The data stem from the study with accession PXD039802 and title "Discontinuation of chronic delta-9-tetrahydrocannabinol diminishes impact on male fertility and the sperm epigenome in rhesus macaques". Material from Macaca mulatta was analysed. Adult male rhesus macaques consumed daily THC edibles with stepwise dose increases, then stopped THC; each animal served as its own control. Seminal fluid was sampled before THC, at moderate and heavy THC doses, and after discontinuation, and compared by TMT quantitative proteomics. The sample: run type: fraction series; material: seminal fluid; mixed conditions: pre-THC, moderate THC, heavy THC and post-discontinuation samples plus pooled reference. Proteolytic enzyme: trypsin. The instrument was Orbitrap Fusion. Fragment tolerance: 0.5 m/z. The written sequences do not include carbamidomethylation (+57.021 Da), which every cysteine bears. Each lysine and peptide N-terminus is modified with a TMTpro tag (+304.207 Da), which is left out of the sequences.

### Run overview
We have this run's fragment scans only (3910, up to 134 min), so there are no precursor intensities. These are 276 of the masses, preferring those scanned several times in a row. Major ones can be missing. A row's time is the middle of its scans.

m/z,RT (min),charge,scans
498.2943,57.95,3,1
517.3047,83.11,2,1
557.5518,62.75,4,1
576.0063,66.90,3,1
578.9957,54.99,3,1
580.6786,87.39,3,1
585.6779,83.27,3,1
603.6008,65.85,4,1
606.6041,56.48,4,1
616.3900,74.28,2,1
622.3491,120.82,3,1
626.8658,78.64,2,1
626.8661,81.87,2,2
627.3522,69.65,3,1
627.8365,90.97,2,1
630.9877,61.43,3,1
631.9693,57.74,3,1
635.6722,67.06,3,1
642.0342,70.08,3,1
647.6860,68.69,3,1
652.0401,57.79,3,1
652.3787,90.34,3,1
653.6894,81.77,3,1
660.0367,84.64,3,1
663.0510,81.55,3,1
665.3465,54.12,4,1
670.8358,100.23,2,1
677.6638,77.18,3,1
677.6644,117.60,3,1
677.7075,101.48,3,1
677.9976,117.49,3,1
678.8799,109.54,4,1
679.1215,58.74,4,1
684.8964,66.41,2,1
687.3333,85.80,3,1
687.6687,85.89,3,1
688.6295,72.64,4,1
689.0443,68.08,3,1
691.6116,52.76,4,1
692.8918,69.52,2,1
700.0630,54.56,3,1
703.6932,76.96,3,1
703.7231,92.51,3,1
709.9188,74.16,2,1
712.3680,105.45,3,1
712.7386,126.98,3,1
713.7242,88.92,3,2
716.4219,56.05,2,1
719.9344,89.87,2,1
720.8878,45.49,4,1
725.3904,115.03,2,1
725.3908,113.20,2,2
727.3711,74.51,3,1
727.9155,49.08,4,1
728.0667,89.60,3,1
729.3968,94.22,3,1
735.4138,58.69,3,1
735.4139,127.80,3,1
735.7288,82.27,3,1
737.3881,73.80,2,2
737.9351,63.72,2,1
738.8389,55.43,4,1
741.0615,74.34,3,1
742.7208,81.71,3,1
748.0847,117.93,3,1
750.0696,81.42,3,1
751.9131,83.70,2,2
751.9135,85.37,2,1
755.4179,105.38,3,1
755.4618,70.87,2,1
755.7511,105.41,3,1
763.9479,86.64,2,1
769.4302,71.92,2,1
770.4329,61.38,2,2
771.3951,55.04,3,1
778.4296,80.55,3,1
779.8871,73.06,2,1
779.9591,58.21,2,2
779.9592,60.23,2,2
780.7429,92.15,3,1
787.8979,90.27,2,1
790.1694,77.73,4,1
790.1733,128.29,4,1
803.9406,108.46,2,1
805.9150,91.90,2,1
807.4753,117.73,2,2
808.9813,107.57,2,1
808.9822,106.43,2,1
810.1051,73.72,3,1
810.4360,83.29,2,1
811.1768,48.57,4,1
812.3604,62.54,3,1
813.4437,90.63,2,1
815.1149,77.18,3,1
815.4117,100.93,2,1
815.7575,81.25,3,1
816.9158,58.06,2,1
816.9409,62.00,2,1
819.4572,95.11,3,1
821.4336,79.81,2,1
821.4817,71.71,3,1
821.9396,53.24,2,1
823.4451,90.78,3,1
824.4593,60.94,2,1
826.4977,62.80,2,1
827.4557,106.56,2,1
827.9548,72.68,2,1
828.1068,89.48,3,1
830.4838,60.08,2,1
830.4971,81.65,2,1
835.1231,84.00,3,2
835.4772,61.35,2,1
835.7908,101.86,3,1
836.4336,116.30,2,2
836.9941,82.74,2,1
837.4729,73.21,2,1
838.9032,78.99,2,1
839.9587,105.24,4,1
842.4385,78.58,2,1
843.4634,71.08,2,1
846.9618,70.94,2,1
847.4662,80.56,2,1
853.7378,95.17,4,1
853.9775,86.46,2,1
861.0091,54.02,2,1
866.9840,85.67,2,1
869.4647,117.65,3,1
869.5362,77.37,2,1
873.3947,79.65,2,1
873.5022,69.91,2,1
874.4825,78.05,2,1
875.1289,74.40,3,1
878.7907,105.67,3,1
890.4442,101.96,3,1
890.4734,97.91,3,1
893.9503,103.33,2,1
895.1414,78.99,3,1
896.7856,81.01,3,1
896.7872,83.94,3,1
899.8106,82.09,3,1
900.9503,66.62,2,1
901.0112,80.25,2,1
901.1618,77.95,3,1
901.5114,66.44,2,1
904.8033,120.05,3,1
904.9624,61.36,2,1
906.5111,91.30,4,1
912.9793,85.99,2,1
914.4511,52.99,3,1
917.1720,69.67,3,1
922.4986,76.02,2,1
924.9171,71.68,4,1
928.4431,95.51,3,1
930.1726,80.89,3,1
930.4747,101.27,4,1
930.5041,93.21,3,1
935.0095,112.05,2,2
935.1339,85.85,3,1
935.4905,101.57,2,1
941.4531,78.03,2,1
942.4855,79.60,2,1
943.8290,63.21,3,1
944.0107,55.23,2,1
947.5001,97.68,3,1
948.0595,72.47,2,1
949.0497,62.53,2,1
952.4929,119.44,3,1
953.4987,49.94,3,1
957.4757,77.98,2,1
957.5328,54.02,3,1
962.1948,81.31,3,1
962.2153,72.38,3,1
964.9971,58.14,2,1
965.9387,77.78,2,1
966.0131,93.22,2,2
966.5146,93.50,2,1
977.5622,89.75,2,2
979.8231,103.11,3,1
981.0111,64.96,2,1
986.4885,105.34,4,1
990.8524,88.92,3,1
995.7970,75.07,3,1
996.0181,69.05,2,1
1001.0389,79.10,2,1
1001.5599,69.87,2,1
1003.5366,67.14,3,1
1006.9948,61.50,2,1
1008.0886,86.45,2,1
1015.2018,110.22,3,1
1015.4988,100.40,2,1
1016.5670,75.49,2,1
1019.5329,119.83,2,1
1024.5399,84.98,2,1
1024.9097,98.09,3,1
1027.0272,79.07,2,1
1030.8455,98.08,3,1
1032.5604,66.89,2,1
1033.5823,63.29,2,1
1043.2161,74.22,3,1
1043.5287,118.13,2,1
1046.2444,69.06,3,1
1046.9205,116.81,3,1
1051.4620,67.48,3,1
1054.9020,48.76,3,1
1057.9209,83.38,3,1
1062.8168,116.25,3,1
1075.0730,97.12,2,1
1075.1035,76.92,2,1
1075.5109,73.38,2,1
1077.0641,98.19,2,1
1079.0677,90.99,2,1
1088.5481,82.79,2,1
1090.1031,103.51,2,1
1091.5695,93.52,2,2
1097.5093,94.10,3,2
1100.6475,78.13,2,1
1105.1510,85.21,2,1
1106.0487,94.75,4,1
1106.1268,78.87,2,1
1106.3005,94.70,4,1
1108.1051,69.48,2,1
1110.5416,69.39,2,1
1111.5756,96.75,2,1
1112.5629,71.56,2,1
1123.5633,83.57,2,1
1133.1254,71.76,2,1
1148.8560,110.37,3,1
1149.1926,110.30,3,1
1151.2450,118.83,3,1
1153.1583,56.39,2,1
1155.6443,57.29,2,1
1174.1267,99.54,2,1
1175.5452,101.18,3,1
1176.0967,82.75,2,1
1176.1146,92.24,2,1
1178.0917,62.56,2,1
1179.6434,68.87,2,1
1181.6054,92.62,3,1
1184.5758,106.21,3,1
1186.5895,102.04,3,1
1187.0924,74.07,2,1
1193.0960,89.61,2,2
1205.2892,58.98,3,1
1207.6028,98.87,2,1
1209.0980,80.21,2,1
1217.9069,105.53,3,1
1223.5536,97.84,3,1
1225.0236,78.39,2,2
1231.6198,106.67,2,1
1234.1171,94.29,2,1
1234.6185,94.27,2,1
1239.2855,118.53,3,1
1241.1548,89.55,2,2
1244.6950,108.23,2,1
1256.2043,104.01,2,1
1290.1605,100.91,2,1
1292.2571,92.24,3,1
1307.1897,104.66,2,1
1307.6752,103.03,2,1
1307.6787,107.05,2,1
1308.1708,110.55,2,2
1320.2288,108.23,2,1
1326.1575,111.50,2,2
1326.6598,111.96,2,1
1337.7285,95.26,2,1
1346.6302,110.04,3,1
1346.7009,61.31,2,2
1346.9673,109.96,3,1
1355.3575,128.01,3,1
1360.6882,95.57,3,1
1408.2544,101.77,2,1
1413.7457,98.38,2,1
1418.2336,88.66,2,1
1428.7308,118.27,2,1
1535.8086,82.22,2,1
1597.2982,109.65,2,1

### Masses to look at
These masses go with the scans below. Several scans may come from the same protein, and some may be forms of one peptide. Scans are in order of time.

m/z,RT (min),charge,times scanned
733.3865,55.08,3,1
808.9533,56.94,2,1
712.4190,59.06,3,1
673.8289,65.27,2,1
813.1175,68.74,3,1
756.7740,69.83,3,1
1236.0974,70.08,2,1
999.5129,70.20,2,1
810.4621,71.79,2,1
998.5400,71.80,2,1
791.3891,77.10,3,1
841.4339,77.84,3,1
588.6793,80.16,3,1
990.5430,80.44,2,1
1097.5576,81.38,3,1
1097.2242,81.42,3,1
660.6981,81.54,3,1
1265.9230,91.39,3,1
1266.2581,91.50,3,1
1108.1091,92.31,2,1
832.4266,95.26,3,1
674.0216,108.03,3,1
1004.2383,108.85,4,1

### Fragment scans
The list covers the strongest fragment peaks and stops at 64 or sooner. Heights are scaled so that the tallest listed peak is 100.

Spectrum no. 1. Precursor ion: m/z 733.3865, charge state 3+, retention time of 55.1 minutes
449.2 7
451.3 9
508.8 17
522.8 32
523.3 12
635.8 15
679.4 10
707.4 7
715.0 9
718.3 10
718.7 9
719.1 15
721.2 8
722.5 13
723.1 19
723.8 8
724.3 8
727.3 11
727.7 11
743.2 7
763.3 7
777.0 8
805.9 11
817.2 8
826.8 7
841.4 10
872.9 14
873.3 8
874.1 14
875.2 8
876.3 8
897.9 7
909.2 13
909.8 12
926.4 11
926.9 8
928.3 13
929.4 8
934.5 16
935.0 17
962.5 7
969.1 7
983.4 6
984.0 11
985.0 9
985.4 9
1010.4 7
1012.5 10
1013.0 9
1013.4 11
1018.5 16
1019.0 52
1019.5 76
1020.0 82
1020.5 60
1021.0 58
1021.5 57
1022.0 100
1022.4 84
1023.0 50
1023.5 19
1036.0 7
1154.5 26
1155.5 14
Proposed peptides:
#1 KCFPESYTTEATR | high
Explained peaks: 449.2: b2(2+), 522.8: b3(2+), 635.8: b5(2+), 679.4: b6(2+), 727.7: p-H2O(3+), 841.4: y7, 926.4: b10(2+), 928.3: y8, 929.4: y8+i, 1012.5: b12(2+), 1154.5: y10, 1155.5: y10+i

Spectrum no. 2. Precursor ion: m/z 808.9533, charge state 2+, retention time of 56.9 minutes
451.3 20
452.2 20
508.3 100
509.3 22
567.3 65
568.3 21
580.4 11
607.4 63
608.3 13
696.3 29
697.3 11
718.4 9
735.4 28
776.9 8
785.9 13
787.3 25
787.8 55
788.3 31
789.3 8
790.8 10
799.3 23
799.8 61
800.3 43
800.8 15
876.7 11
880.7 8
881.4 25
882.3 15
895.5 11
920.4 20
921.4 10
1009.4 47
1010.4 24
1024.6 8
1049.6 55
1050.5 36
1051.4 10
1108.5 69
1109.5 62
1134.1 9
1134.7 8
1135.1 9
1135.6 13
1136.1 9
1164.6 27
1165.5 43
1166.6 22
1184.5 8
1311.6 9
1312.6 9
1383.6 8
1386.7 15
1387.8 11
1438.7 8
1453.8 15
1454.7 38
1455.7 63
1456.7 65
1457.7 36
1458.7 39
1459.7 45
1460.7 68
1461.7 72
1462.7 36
Proposed peptides:
#1 FDENAQVGK isolated at M+1 | high
Explained peaks: 451.3: y1, 452.2: b1, 508.3: y2, 509.3: y2+i, 567.3: b2, 568.3: b2+i, 607.4: y3, 608.3: y3+i, 696.3: b3, 697.3: b3+i, 718.4: y4-NH3, 735.4: y4, 799.3: p-H2O(2+), 881.4: b5, 882.3: b5+i, 920.4: y6, 921.4: y6+i, 1009.4: b6, 1010.4: b6+i, 1049.6: y7, 1050.5: y7+i, 1108.5: b7, 1164.6: y8, 1165.5: b8, 1166.6: b8+i

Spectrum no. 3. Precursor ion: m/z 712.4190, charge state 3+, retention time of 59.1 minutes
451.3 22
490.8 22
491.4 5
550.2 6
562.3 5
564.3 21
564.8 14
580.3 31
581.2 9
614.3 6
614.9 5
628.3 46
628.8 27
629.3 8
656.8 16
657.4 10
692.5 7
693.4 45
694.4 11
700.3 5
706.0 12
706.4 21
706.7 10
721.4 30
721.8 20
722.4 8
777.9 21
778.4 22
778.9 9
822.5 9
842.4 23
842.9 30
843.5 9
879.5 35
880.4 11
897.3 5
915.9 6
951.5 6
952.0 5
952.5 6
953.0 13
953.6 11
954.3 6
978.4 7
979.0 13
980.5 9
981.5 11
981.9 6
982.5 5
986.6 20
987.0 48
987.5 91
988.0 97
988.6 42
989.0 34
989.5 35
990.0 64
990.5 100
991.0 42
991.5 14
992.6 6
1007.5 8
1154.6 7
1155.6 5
Proposed peptides:
#1 KNEFQGELEK isolated at M+1 | high
#2 M(ox)EELKGQMLK | very low
Explained peaks under the best match: 451.3: y1, 490.8: b3(2+), 562.3: y2-H2O, 564.3: b4(2+), 580.3: y2, 581.2: y2+i, 628.3: b5(2+), 656.8: b6(2+), 693.4: y3, 694.4: y3+i, 706.4: p-H2O(3+), 721.4: b7(2+), 778.4: b8(2+), 822.5: y4, 842.9: b9(2+), 879.5: y5, 880.4: y5+i, 952.5: a3, 980.5: b3, 1007.5: y6, 1154.6: y7, 1155.6: y7+i

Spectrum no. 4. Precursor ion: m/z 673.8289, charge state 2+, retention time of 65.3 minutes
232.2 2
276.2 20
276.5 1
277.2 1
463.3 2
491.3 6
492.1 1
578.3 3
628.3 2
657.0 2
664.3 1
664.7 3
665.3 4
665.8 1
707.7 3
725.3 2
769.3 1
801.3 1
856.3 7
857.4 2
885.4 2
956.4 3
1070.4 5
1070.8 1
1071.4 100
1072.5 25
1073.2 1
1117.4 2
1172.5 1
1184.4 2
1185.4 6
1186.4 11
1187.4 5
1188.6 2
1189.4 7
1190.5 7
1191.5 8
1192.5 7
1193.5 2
Proposed peptides:
#1 WSFCADTR | very high
Explained peaks: 276.2: y2, 491.3: b1, 492.1: b1+i, 578.3: b2, 664.7: p-H2O(2+), 725.3: b3, 856.3: y7, 885.4: b4, 956.4: b5, 1071.4: b6, 1072.5: b6+i, 1172.5: b7

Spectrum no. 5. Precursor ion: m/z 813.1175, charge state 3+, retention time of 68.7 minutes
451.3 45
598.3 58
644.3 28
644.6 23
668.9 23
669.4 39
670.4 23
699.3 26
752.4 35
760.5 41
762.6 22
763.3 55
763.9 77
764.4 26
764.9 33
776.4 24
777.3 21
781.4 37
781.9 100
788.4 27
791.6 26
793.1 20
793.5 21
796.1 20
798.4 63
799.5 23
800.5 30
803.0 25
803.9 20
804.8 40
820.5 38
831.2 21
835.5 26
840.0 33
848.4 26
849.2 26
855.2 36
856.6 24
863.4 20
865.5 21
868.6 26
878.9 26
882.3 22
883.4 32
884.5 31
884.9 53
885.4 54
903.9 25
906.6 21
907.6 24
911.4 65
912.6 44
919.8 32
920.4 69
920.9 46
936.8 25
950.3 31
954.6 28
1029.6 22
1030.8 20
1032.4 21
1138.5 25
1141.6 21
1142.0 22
Proposed peptides: no peptide assigned

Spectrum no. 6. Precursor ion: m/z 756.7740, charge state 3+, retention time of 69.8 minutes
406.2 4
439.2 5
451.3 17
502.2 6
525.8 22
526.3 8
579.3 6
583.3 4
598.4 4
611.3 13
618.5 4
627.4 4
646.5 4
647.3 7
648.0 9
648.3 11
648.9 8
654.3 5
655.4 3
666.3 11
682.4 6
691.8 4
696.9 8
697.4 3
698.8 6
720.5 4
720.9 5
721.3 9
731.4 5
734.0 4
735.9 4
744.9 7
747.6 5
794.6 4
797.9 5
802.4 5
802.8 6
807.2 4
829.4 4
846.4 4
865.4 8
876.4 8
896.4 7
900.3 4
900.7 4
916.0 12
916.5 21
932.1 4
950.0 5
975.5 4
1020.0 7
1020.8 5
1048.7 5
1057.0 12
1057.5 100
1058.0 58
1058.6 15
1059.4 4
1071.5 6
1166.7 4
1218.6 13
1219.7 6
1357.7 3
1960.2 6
Proposed peptides:
#1 TIVEEVQDGKVISSR | high
Explained peaks: 406.2: b1, 525.8: y7(2+), 583.3: y8(2+), 618.5: b3, 647.3: y9(2+), 696.9: y10(2+), 747.6: b4, 876.4: b5, 932.1: y14(2+), 975.5: b6, 1218.6: b8, 1219.7: b8+i

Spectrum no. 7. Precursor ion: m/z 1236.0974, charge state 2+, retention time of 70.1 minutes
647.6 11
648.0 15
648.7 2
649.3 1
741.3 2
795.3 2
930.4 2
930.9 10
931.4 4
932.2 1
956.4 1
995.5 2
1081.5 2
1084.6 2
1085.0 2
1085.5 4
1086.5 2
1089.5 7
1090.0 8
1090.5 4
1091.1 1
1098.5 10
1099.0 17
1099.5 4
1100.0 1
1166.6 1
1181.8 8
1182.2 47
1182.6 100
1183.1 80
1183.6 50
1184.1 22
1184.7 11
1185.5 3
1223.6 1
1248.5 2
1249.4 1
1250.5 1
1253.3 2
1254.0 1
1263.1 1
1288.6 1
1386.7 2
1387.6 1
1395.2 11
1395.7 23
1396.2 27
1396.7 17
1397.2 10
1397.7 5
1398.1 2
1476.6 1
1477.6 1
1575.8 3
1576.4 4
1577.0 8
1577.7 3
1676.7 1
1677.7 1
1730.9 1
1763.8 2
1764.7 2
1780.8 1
Proposed peptides:
#1 FCETNEYGGNSLSKPC | high
Explained peaks: 741.3: b3, 795.3: y4, 930.9: y14(2+), 995.5: y6, 1085.5: b6, 1086.5: b6+i, 1099.0: b14(2+)

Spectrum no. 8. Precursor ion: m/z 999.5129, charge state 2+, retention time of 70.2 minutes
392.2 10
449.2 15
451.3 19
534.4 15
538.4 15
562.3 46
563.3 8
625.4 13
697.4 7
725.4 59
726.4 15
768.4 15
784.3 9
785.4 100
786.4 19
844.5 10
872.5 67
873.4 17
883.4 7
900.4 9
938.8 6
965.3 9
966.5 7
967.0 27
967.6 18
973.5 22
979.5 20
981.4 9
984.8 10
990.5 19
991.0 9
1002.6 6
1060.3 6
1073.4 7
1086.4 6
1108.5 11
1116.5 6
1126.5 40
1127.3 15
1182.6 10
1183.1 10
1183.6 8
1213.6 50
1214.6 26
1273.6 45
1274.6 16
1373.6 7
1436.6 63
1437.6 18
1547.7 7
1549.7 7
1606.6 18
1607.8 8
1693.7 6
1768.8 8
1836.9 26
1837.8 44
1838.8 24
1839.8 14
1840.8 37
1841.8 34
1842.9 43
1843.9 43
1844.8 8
Proposed peptides:
#1 SGIYFEPDCSSK | very high
Explained peaks: 392.2: b1, 449.2: b2, 451.3: y1, 534.4: a3, 538.4: y2, 562.3: b3, 563.3: b3+i, 625.4: y3, 697.4: a4, 725.4: b4, 726.4: b4+i, 768.4: y4-NH3, 785.4: y4, 786.4: y4+i, 844.5: a5, 872.5: b5, 873.4: b5+i, 883.4: y5-NH3, 900.4: y5, 973.5: a6, 979.5: y6-H2O, 990.5: p-H2O(2+), 1108.5: y7-H2O, 1126.5: y7, 1127.3: y7+i, 1213.6: b8, 1214.6: b8+i, 1273.6: y8, 1274.6: y8+i, 1373.6: b9, 1436.6: y9, 1437.6: y9+i, 1547.7: b11, 1549.7: y10, 1606.6: y11, 1607.8: y11+i

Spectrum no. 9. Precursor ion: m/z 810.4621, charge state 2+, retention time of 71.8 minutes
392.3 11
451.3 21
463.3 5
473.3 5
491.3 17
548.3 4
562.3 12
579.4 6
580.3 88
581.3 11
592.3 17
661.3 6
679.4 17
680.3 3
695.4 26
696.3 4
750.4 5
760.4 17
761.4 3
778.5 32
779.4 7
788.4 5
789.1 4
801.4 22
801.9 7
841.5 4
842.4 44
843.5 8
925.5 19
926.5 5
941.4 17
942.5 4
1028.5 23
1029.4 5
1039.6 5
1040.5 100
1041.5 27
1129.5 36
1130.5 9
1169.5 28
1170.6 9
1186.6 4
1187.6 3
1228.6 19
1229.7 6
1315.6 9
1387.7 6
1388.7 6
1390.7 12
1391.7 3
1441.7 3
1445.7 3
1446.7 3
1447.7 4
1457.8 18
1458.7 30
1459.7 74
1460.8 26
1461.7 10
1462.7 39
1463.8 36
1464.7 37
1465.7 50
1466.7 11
Proposed peptides:
#1 SVTSVFDEK | very high
Explained peaks: 392.3: b1, 451.3: y1, 463.3: a2, 473.3: b2-H2O, 491.3: b2, 562.3: y2-H2O, 580.3: y2, 581.3: y2+i, 592.3: b3, 661.3: b4-H2O, 679.4: b4, 680.3: b4+i, 695.4: y3, 696.3: y3+i, 750.4: a5, 760.4: b5-H2O, 778.5: b5, 779.4: b5+i, 801.4: p-H2O(2+), 842.4: y4, 843.5: y4+i, 925.5: b6, 926.5: b6+i, 941.4: y5, 942.5: y5+i, 1028.5: y6, 1029.4: y6+i, 1040.5: b7, 1041.5: b7+i, 1129.5: y7, 1130.5: y7+i, 1169.5: b8, 1170.6: b8+i, 1228.6: y8, 1229.7: y8+i

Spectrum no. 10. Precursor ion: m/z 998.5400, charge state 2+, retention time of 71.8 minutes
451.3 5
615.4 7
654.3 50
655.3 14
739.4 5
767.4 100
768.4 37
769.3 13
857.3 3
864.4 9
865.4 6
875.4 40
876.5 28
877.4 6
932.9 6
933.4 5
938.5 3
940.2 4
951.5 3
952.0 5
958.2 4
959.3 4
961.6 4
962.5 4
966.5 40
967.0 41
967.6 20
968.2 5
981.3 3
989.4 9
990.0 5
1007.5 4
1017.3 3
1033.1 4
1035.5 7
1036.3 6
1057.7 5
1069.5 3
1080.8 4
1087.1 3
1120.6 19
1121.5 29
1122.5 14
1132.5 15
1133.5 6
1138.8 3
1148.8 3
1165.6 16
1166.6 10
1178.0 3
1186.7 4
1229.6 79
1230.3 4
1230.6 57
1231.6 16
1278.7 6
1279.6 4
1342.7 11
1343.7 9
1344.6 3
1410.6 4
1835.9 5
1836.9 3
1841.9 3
Proposed peptides:
#1 SFDIPPPPM(ox)NEK | very high
Explained peaks: 451.3: y1, 615.4: y8(2+), 654.3: b3, 655.3: b3+i, 739.4: a4, 767.4: b4, 768.4: b4+i, 864.4: b5, 865.4: b5+i, 933.4: a6, 938.5: y5, 961.6: b6, 989.4: p-H2O(2+), 1035.5: y6, 1132.5: y7, 1133.5: y7+i, 1229.6: y8, 1342.7: y9, 1343.7: y9+i

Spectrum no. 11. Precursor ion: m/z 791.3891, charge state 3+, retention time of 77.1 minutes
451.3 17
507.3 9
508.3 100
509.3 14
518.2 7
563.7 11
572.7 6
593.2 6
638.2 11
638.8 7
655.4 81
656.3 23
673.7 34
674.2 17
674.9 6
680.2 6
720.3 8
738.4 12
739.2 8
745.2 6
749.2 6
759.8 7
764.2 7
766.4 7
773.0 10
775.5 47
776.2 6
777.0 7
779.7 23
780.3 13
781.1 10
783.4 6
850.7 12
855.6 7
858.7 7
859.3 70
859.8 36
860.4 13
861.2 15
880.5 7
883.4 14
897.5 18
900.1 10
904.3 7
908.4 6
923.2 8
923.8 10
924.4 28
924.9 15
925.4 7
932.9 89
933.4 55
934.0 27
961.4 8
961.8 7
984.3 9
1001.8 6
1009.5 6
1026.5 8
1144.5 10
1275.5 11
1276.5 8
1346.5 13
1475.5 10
Proposed peptides:
#1 ADAGTYTCMAENQFGK | very high
Explained peaks: 451.3: y1, 508.3: y2, 509.3: y2+i, 563.7: b8-H2O(2+), 572.7: b8(2+), 638.2: b9(2+), 655.4: y3, 656.3: y3+i, 673.7: b10(2+), 720.3: b5, 738.4: b11(2+), 745.2: y10(2+), 766.4: y4-NH3, 783.4: y4, 859.3: b13(2+), 880.5: y5-NH3, 883.4: b6, 897.5: y5, 923.8: b14-H2O(2+), 932.9: b14(2+), 961.4: b15(2+), 984.3: b7, 1009.5: y6-NH3, 1026.5: y6, 1144.5: b8, 1275.5: b9, 1276.5: b9+i, 1346.5: b10, 1475.5: b11

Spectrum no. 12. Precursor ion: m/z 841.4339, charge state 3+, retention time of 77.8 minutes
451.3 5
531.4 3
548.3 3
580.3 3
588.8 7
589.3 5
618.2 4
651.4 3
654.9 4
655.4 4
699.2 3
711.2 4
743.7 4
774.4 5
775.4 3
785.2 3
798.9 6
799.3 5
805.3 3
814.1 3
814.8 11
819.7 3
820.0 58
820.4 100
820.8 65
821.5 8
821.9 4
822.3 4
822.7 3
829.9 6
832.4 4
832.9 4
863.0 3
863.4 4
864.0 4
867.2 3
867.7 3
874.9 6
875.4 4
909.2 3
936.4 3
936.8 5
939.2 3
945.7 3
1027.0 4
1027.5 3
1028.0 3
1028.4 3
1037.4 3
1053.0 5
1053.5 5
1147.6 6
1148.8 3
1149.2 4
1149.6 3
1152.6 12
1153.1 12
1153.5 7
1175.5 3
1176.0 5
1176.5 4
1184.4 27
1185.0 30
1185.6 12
Proposed peptides:
#1 ILNEMRDQYEQM(ox)AEK | high
Explained peaks: 451.3: y1, 580.3: y2, 651.4: y3, 774.4: b4, 775.4: b4+i, 874.9: y11(2+), 1176.5: b7

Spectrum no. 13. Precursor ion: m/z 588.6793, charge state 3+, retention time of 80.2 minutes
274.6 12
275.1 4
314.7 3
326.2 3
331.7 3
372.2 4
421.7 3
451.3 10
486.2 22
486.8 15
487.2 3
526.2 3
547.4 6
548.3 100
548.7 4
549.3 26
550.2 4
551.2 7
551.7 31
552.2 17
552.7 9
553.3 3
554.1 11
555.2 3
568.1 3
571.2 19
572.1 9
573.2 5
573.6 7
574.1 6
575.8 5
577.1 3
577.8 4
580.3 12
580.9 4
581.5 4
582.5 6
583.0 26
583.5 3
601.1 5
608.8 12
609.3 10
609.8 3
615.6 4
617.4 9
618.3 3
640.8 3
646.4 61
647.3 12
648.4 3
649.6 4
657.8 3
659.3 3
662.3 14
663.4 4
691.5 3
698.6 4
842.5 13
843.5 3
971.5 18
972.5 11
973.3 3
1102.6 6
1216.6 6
Proposed peptides:
#1 LEVPVEMNPK | very high
Explained peaks: 274.6: y2(2+) or b2(2+), 331.7: y3(2+), 421.7: b5(2+), 451.3: y1, 486.2: b6(2+), 547.4: b2, 548.3: y2, 551.7: b7(2+), 583.0: p-H2O(3+), 608.8: b8(2+), 646.4: b3, 647.3: b3+i, 662.3: y3, 663.4: y3+i, 842.5: b5, 843.5: b5+i, 971.5: b6, 972.5: b6+i, 1102.6: b7, 1216.6: b8

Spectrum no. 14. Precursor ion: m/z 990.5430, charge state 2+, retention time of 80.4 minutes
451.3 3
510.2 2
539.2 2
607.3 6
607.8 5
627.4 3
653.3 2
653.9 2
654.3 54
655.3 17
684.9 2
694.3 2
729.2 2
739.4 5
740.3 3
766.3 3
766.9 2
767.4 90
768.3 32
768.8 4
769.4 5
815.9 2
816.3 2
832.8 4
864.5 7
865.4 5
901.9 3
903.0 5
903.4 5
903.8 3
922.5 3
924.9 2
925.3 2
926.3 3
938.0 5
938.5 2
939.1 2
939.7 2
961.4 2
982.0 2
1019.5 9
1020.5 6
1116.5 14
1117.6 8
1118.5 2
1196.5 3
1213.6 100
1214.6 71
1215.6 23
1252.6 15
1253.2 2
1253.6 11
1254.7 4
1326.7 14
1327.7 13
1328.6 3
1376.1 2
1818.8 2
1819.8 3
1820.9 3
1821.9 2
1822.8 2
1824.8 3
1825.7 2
Relative to scan 10, this peptide measures about 15.99 Da lighter. The peaks in common include scan 10's b3, b4, b5, b6 and y1. Shifted by that mass, divided by the ion's charge: scan 10's y5 to 922.5, y6 to 1019.5, y7 to 1116.5, y8 to 1213.6, y8(2+) to 607.3.
Proposed peptides:
#1 SFDIPPPPMNEK | very high
Explained peaks: 451.3: y1, 539.2: b2, 607.3: y8(2+), 654.3: b3, 655.3: b3+i, 694.3: y3, 739.4: a4, 767.4: b4, 768.3: b4+i, 864.5: b5, 865.4: b5+i, 922.5: y5, 961.4: b6, 1019.5: y6, 1020.5: y6+i, 1116.5: y7, 1117.6: y7+i, 1196.5: y8-NH3, 1213.6: y8, 1214.6: y8+i, 1326.7: y9, 1327.7: y9+i

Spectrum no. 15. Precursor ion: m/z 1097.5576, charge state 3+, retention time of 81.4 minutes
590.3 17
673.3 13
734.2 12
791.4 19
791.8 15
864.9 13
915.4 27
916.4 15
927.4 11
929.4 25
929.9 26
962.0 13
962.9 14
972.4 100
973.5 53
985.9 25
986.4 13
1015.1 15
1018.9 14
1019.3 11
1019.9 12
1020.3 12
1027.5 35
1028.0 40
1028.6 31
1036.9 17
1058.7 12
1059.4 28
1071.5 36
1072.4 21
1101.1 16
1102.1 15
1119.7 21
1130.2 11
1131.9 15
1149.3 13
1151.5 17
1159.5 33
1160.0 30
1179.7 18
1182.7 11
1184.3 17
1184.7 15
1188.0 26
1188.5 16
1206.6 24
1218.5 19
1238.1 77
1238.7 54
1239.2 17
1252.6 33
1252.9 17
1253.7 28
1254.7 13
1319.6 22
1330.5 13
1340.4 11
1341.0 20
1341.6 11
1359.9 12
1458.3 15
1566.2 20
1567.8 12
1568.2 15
Proposed peptides:
#1 AVDTVHTPEAAANFELTFVGPQHAGSYR isolated at M+1 | low
#2 AVDTVHTPEAAAN(deam)FELTFVGPQHAGSYR | very low
Explained peaks under the best match: 590.3: b3, 673.3: y6-NH3 or b4-H2O, 791.4: b13(2+), 864.9: b14(2+), 915.4: y8, 916.4: y8+i, 927.4: b6, 929.4: b15(2+), 972.4: y9, 973.5: y9+i, 985.9: b16(2+), 1027.5: b17-H2O(2+), 1036.9: b17(2+), 1071.5: y10, 1072.4: y10+i, 1101.1: b18-H2O(2+), 1159.5: b19(2+), 1188.0: b20(2+), 1218.5: y11, 1319.6: y12

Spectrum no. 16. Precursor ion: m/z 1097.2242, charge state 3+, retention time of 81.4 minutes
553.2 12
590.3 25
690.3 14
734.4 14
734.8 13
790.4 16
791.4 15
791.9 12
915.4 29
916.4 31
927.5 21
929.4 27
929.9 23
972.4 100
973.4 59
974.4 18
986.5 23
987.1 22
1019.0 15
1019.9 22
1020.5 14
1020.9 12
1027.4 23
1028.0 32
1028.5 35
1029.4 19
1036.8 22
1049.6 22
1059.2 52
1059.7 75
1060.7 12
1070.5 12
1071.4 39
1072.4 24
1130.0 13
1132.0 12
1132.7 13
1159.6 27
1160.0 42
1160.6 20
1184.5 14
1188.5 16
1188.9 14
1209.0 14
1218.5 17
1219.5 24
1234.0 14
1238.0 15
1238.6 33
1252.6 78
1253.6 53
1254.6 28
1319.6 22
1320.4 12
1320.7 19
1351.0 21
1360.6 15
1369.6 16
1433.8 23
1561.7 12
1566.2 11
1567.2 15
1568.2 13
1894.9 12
Proposed peptides:
#1 AVDTVHTPEAAANFELTFVGPQHAGSYR | very high
Explained peaks: 553.2: y5, 590.3: b3, 690.3: y6, 734.4: b12(2+), 790.4: b5, 915.4: y8, 927.5: b6, 929.4: b15(2+), 972.4: y9, 973.4: y9+i, 1019.0: y19(2+), 1027.4: b17-H2O(2+), 1028.5: b7, 1029.4: b7+i, 1036.8: b17(2+), 1071.4: y10, 1072.4: y10+i, 1132.0: y21(2+), 1160.0: b19(2+), 1188.5: b20(2+), 1218.5: y11, 1319.6: y12, 1351.0: y25(2+), 1360.6: b23-NH3(2+) or b23-H2O(2+), 1369.6: b23(2+), 1561.7: y14

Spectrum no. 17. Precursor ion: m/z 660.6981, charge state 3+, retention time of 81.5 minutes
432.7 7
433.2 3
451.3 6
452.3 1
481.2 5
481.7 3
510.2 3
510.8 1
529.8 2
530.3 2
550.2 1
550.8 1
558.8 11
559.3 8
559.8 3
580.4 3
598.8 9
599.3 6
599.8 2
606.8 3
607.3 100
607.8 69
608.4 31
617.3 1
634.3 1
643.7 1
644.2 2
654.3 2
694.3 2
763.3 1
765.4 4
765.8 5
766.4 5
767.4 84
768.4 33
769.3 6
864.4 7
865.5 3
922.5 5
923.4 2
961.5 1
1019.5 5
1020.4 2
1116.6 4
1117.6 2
The same neutral mass as scan 14, in a different charge state. Shared peaks include scan 14's b5, b6, y1, y3, y5, y6, y7 and y8(2+).
Proposed peptides:
#1 SFDIPPPPMNEK | very high
Explained peaks: 451.3: y1, 452.3: y1+i, 481.2: b6(2+), 510.2: y6(2+), 558.8: y7(2+), 580.4: y2, 598.8: y8-NH3(2+) or y8-H2O(2+), 607.3: y8(2+), 694.3: y3, 765.4: b11(2+), 767.4: b4, 768.4: b4+i, 864.4: b5, 865.5: b5+i, 922.5: y5, 923.4: y5+i, 961.5: b6, 1019.5: y6, 1020.4: y6+i, 1116.6: y7, 1117.6: y7+i

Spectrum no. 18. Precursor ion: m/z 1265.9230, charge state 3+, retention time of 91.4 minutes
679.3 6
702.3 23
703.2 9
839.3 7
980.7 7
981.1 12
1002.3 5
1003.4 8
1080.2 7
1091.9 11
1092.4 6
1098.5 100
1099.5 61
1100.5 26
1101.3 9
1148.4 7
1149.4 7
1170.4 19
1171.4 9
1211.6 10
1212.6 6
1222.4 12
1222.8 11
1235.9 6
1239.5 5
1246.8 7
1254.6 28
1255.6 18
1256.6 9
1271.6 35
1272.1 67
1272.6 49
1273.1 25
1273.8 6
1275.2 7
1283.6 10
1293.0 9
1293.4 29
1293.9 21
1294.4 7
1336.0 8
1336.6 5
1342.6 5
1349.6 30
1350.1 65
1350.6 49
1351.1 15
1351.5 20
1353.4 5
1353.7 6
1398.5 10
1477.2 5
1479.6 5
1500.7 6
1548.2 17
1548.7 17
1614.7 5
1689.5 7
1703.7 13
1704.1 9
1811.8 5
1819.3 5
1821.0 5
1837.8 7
Proposed peptides:
#1 DCVCYPAPMTVSCQAHNFAAIPEGIPVDSER | very high
Explained peaks: 679.3: b3, 702.3: y6, 703.2: y6+i, 839.3: b4, 1002.3: b5, 1091.9: b16(2+), 1098.5: y10, 1148.4: b17(2+), 1149.4: y21(2+), 1170.4: b7, 1171.4: b7+i, 1211.6: y11, 1212.6: y11+i, 1222.4: b18(2+), 1239.5: a8, 1293.4: b20(2+), 1336.6: y13-NH3, 1350.1: b21(2+), 1353.7: y13, 1398.5: b9, 1500.7: y14, 1548.2: b25(2+), 1614.7: y15, 1703.7: b28(2+)

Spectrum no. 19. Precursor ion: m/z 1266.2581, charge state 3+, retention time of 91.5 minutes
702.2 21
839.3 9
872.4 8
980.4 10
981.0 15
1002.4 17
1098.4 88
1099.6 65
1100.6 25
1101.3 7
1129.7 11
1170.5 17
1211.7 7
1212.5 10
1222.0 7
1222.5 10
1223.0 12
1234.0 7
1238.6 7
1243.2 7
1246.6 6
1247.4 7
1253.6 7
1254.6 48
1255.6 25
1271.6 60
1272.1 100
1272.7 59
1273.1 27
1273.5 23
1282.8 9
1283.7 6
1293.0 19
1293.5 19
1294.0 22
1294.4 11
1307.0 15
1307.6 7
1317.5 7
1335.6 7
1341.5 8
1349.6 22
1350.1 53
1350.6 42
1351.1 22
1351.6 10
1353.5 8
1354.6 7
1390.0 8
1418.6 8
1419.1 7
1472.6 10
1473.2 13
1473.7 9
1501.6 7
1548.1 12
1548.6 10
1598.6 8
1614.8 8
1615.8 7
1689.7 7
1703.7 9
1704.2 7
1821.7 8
Proposed peptides:
#1 DCVCYPAPMTVSCQAHN(deam)FAAIPEGIPVDSER | low
#2 DCVCYPAPMTVSCQ(deam)AHNFAAIPEGIPVDSER | very low
Explained peaks under the best match: 702.2: y6, 839.3: b4, 872.4: y8, 1002.4: b5, 1098.4: y10, 1099.6: y10+i, 1170.5: b7, 1211.7: y11, 1223.0: b18(2+), 1294.0: b20(2+), 1335.6: y13-H2O, 1349.6: y25(2+), 1350.6: b21(2+), 1353.5: y13, 1354.6: y13+i, 1548.1: b25(2+), 1598.6: b11, 1689.7: y30(2+), 1703.7: b28(2+)

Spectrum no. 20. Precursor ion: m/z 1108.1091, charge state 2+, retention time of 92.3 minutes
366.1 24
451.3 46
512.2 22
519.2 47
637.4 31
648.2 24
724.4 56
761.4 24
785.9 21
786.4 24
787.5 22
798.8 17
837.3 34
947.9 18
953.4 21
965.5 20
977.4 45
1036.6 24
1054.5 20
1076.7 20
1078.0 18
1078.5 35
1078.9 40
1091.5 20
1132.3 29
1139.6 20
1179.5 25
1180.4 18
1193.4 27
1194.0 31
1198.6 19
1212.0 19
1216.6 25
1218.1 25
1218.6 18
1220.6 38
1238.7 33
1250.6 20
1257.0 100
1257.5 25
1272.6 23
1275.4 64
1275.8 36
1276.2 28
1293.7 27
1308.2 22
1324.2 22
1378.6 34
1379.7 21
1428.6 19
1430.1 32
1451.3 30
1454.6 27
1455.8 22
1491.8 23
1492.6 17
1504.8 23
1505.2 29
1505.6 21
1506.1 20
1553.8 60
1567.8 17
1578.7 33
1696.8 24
Proposed peptides:
#1 VDEITDTTAQLSWK | very high
Explained peaks: 451.3: y1, 519.2: b2, 637.4: y2, 648.2: b3, 724.4: y3, 761.4: b4, 837.3: y4, 965.5: y5, 977.4: b6, 1036.6: y6, 1078.5: b7, 1179.5: b8, 1180.4: b8+i, 1238.7: y8, 1250.6: b9, 1378.6: b10, 1379.7: b10+i, 1454.6: y10, 1455.8: y10+i, 1491.8: b11, 1492.6: b11+i, 1567.8: y11, 1578.7: b12, 1696.8: y12

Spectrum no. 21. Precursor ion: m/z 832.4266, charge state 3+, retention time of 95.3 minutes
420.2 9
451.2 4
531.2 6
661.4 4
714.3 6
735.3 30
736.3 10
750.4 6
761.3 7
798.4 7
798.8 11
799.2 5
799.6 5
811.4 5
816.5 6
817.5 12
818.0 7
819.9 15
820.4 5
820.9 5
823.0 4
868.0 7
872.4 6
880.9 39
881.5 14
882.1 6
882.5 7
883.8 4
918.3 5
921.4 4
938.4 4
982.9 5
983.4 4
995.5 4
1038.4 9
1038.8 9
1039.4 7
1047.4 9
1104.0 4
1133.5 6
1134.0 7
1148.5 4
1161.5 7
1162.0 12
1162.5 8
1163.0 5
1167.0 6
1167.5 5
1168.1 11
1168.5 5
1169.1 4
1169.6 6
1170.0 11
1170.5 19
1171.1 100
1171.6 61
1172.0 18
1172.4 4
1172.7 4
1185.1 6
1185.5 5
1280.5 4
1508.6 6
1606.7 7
Proposed peptides:
#1 DAEDWFFSKTEELNR | very high
Explained peaks: 420.2: b1, 531.2: y4, 714.3: y9(2+), 735.3: b4, 736.3: b4+i, 761.3: y6, 868.0: b9(2+), 880.9: y11(2+), 921.4: b5, 938.4: y12(2+), 982.9: b11(2+), 1038.4: y14(2+) or b12-H2O(2+), 1047.4: b12(2+), 1104.0: b13(2+)

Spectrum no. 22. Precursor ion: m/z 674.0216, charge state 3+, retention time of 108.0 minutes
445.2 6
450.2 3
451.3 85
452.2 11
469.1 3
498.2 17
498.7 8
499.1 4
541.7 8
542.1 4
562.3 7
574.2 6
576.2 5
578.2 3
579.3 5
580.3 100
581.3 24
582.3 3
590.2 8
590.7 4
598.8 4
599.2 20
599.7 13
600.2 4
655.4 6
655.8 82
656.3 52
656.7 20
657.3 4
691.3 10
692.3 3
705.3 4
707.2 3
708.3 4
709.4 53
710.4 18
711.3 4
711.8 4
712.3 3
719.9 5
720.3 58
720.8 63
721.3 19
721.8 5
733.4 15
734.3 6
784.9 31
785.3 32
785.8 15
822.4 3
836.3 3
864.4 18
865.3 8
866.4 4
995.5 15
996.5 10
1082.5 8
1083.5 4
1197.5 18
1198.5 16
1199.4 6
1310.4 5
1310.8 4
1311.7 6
Proposed peptides:
#1 YQLNLFARM(ox)CLDR | high
Explained peaks: 579.3: b2-NH3, 599.2: y9(2+), 655.8: b8(2+), 691.3: b3-H2O, 709.4: b3, 720.3: b9-H2O(2+), 1197.5: y9, 1198.5: y9+i, 1310.8: b8, 1311.7: y10

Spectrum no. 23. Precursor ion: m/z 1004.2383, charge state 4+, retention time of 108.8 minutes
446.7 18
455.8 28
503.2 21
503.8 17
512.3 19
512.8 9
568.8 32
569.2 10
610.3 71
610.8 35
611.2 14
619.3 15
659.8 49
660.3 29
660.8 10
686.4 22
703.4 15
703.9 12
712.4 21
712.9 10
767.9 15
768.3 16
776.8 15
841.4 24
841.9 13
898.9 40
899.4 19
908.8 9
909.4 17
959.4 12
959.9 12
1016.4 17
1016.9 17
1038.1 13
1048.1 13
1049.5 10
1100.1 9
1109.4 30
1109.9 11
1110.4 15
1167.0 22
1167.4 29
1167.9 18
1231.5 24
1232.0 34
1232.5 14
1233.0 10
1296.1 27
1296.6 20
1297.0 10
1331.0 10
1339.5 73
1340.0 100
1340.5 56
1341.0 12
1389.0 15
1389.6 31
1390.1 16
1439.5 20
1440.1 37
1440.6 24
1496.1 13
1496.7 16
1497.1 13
Proposed peptides:
#1 YFAHSILTVSEEDWNTGETYTCVVAHEALPNR | high
Explained peaks: 455.8: b5(2+), 512.3: b6(2+), 568.8: b7(2+), 619.3: b8(2+), 686.4: b3, 712.4: b10(2+), 841.4: b12(2+), 898.9: b13(2+), 909.4: y16(2+), 959.4: y17(2+), 1016.9: y18(2+), 1109.4: y19(2+), 1167.4: y20(2+), 1232.0: y21(2+), 1296.1: y22(2+), 1340.0: y23(2+), 1389.6: y24(2+), 1440.1: y25(2+)

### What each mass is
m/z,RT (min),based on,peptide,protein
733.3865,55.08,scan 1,KCFPESYTTEATR,BLMH
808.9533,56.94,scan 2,FDENAQVGK isolated at M+1,PGK2
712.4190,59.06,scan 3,KNEFQGELEK isolated at M+1,GOLM1
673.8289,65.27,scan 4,WSFCADTR,ELSPBP1
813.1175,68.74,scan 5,no label,-
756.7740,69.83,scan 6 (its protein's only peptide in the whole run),TIVEEVQDGKVISSR,KRT17 (or a close relative) (rests on one peptide)
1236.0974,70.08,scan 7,FCETNEYGGNSLSKPC,ELSPBP1
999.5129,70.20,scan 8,SGIYFEPDCSSK,CTSV
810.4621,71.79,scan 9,SVTSVFDEK,ELSPBP1
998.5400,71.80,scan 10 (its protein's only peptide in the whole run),SFDIPPPPM(ox)NEK,PGAM2 (rests on one peptide)
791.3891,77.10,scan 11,ADAGTYTCMAENQFGK,CNTN3
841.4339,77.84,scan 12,ILNEMRDQYEQM(ox)AEK,a variant or close relative of KRT15
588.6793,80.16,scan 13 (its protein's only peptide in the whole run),LEVPVEMNPK,BCAM (rests on one peptide)
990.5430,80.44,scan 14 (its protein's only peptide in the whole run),SFDIPPPPMNEK,PGAM2 (rests on one peptide)
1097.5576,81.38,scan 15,AVDTVHTPEAAANFELTFVGPQHAGSYR isolated at M+1 (uncertain),A1BG
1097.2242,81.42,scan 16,AVDTVHTPEAAANFELTFVGPQHAGSYR,A1BG
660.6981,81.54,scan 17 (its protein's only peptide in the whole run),SFDIPPPPMNEK,PGAM2 (rests on one peptide)
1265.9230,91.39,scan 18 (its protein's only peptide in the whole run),DCVCYPAPMTVSCQAHNFAAIPEGIPVDSER,LRRCT domain-containing protein (G7NHT1) (rests on one peptide)
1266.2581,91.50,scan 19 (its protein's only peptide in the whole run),DCVCYPAPMTVSCQAHN(deam)FAAIPEGIPVDSER (only a guess),"LRRCT domain-containing protein (G7NHT1), if the peptide is right (rests on one peptide)"
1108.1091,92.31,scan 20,VDEITDTTAQLSWK,CNTN3
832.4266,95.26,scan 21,DAEDWFFSKTEELNR,a variant or close relative of KRT15
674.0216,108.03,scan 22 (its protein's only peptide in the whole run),YQLNLFARM(ox)CLDR,ITPR1 (rests on one peptide)
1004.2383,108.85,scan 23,YFAHSILTVSEEDWNTGETYTCVVAHEALPNR,Ig-like domain-containing protein (G7MWV9)

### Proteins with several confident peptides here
- Scans 4, 7 and 9: 3 peptides of Epididymal sperm-binding protein 1 (ELSPBP1, D1YSI4). These scans cover residues 101-109, 114-129 and 165-172 of its 223 residues.
- Scans 11 and 20: 2 peptides of Contactin 3 (CNTN3, F7HRQ9). These scans cover residues 472-487 and 606-619 of its 1028 residues.
- Scans 12 and 21: 2 peptides of Keratin, type I cytoskeletal 14 (KRT15, F7H312) or of its close relatives.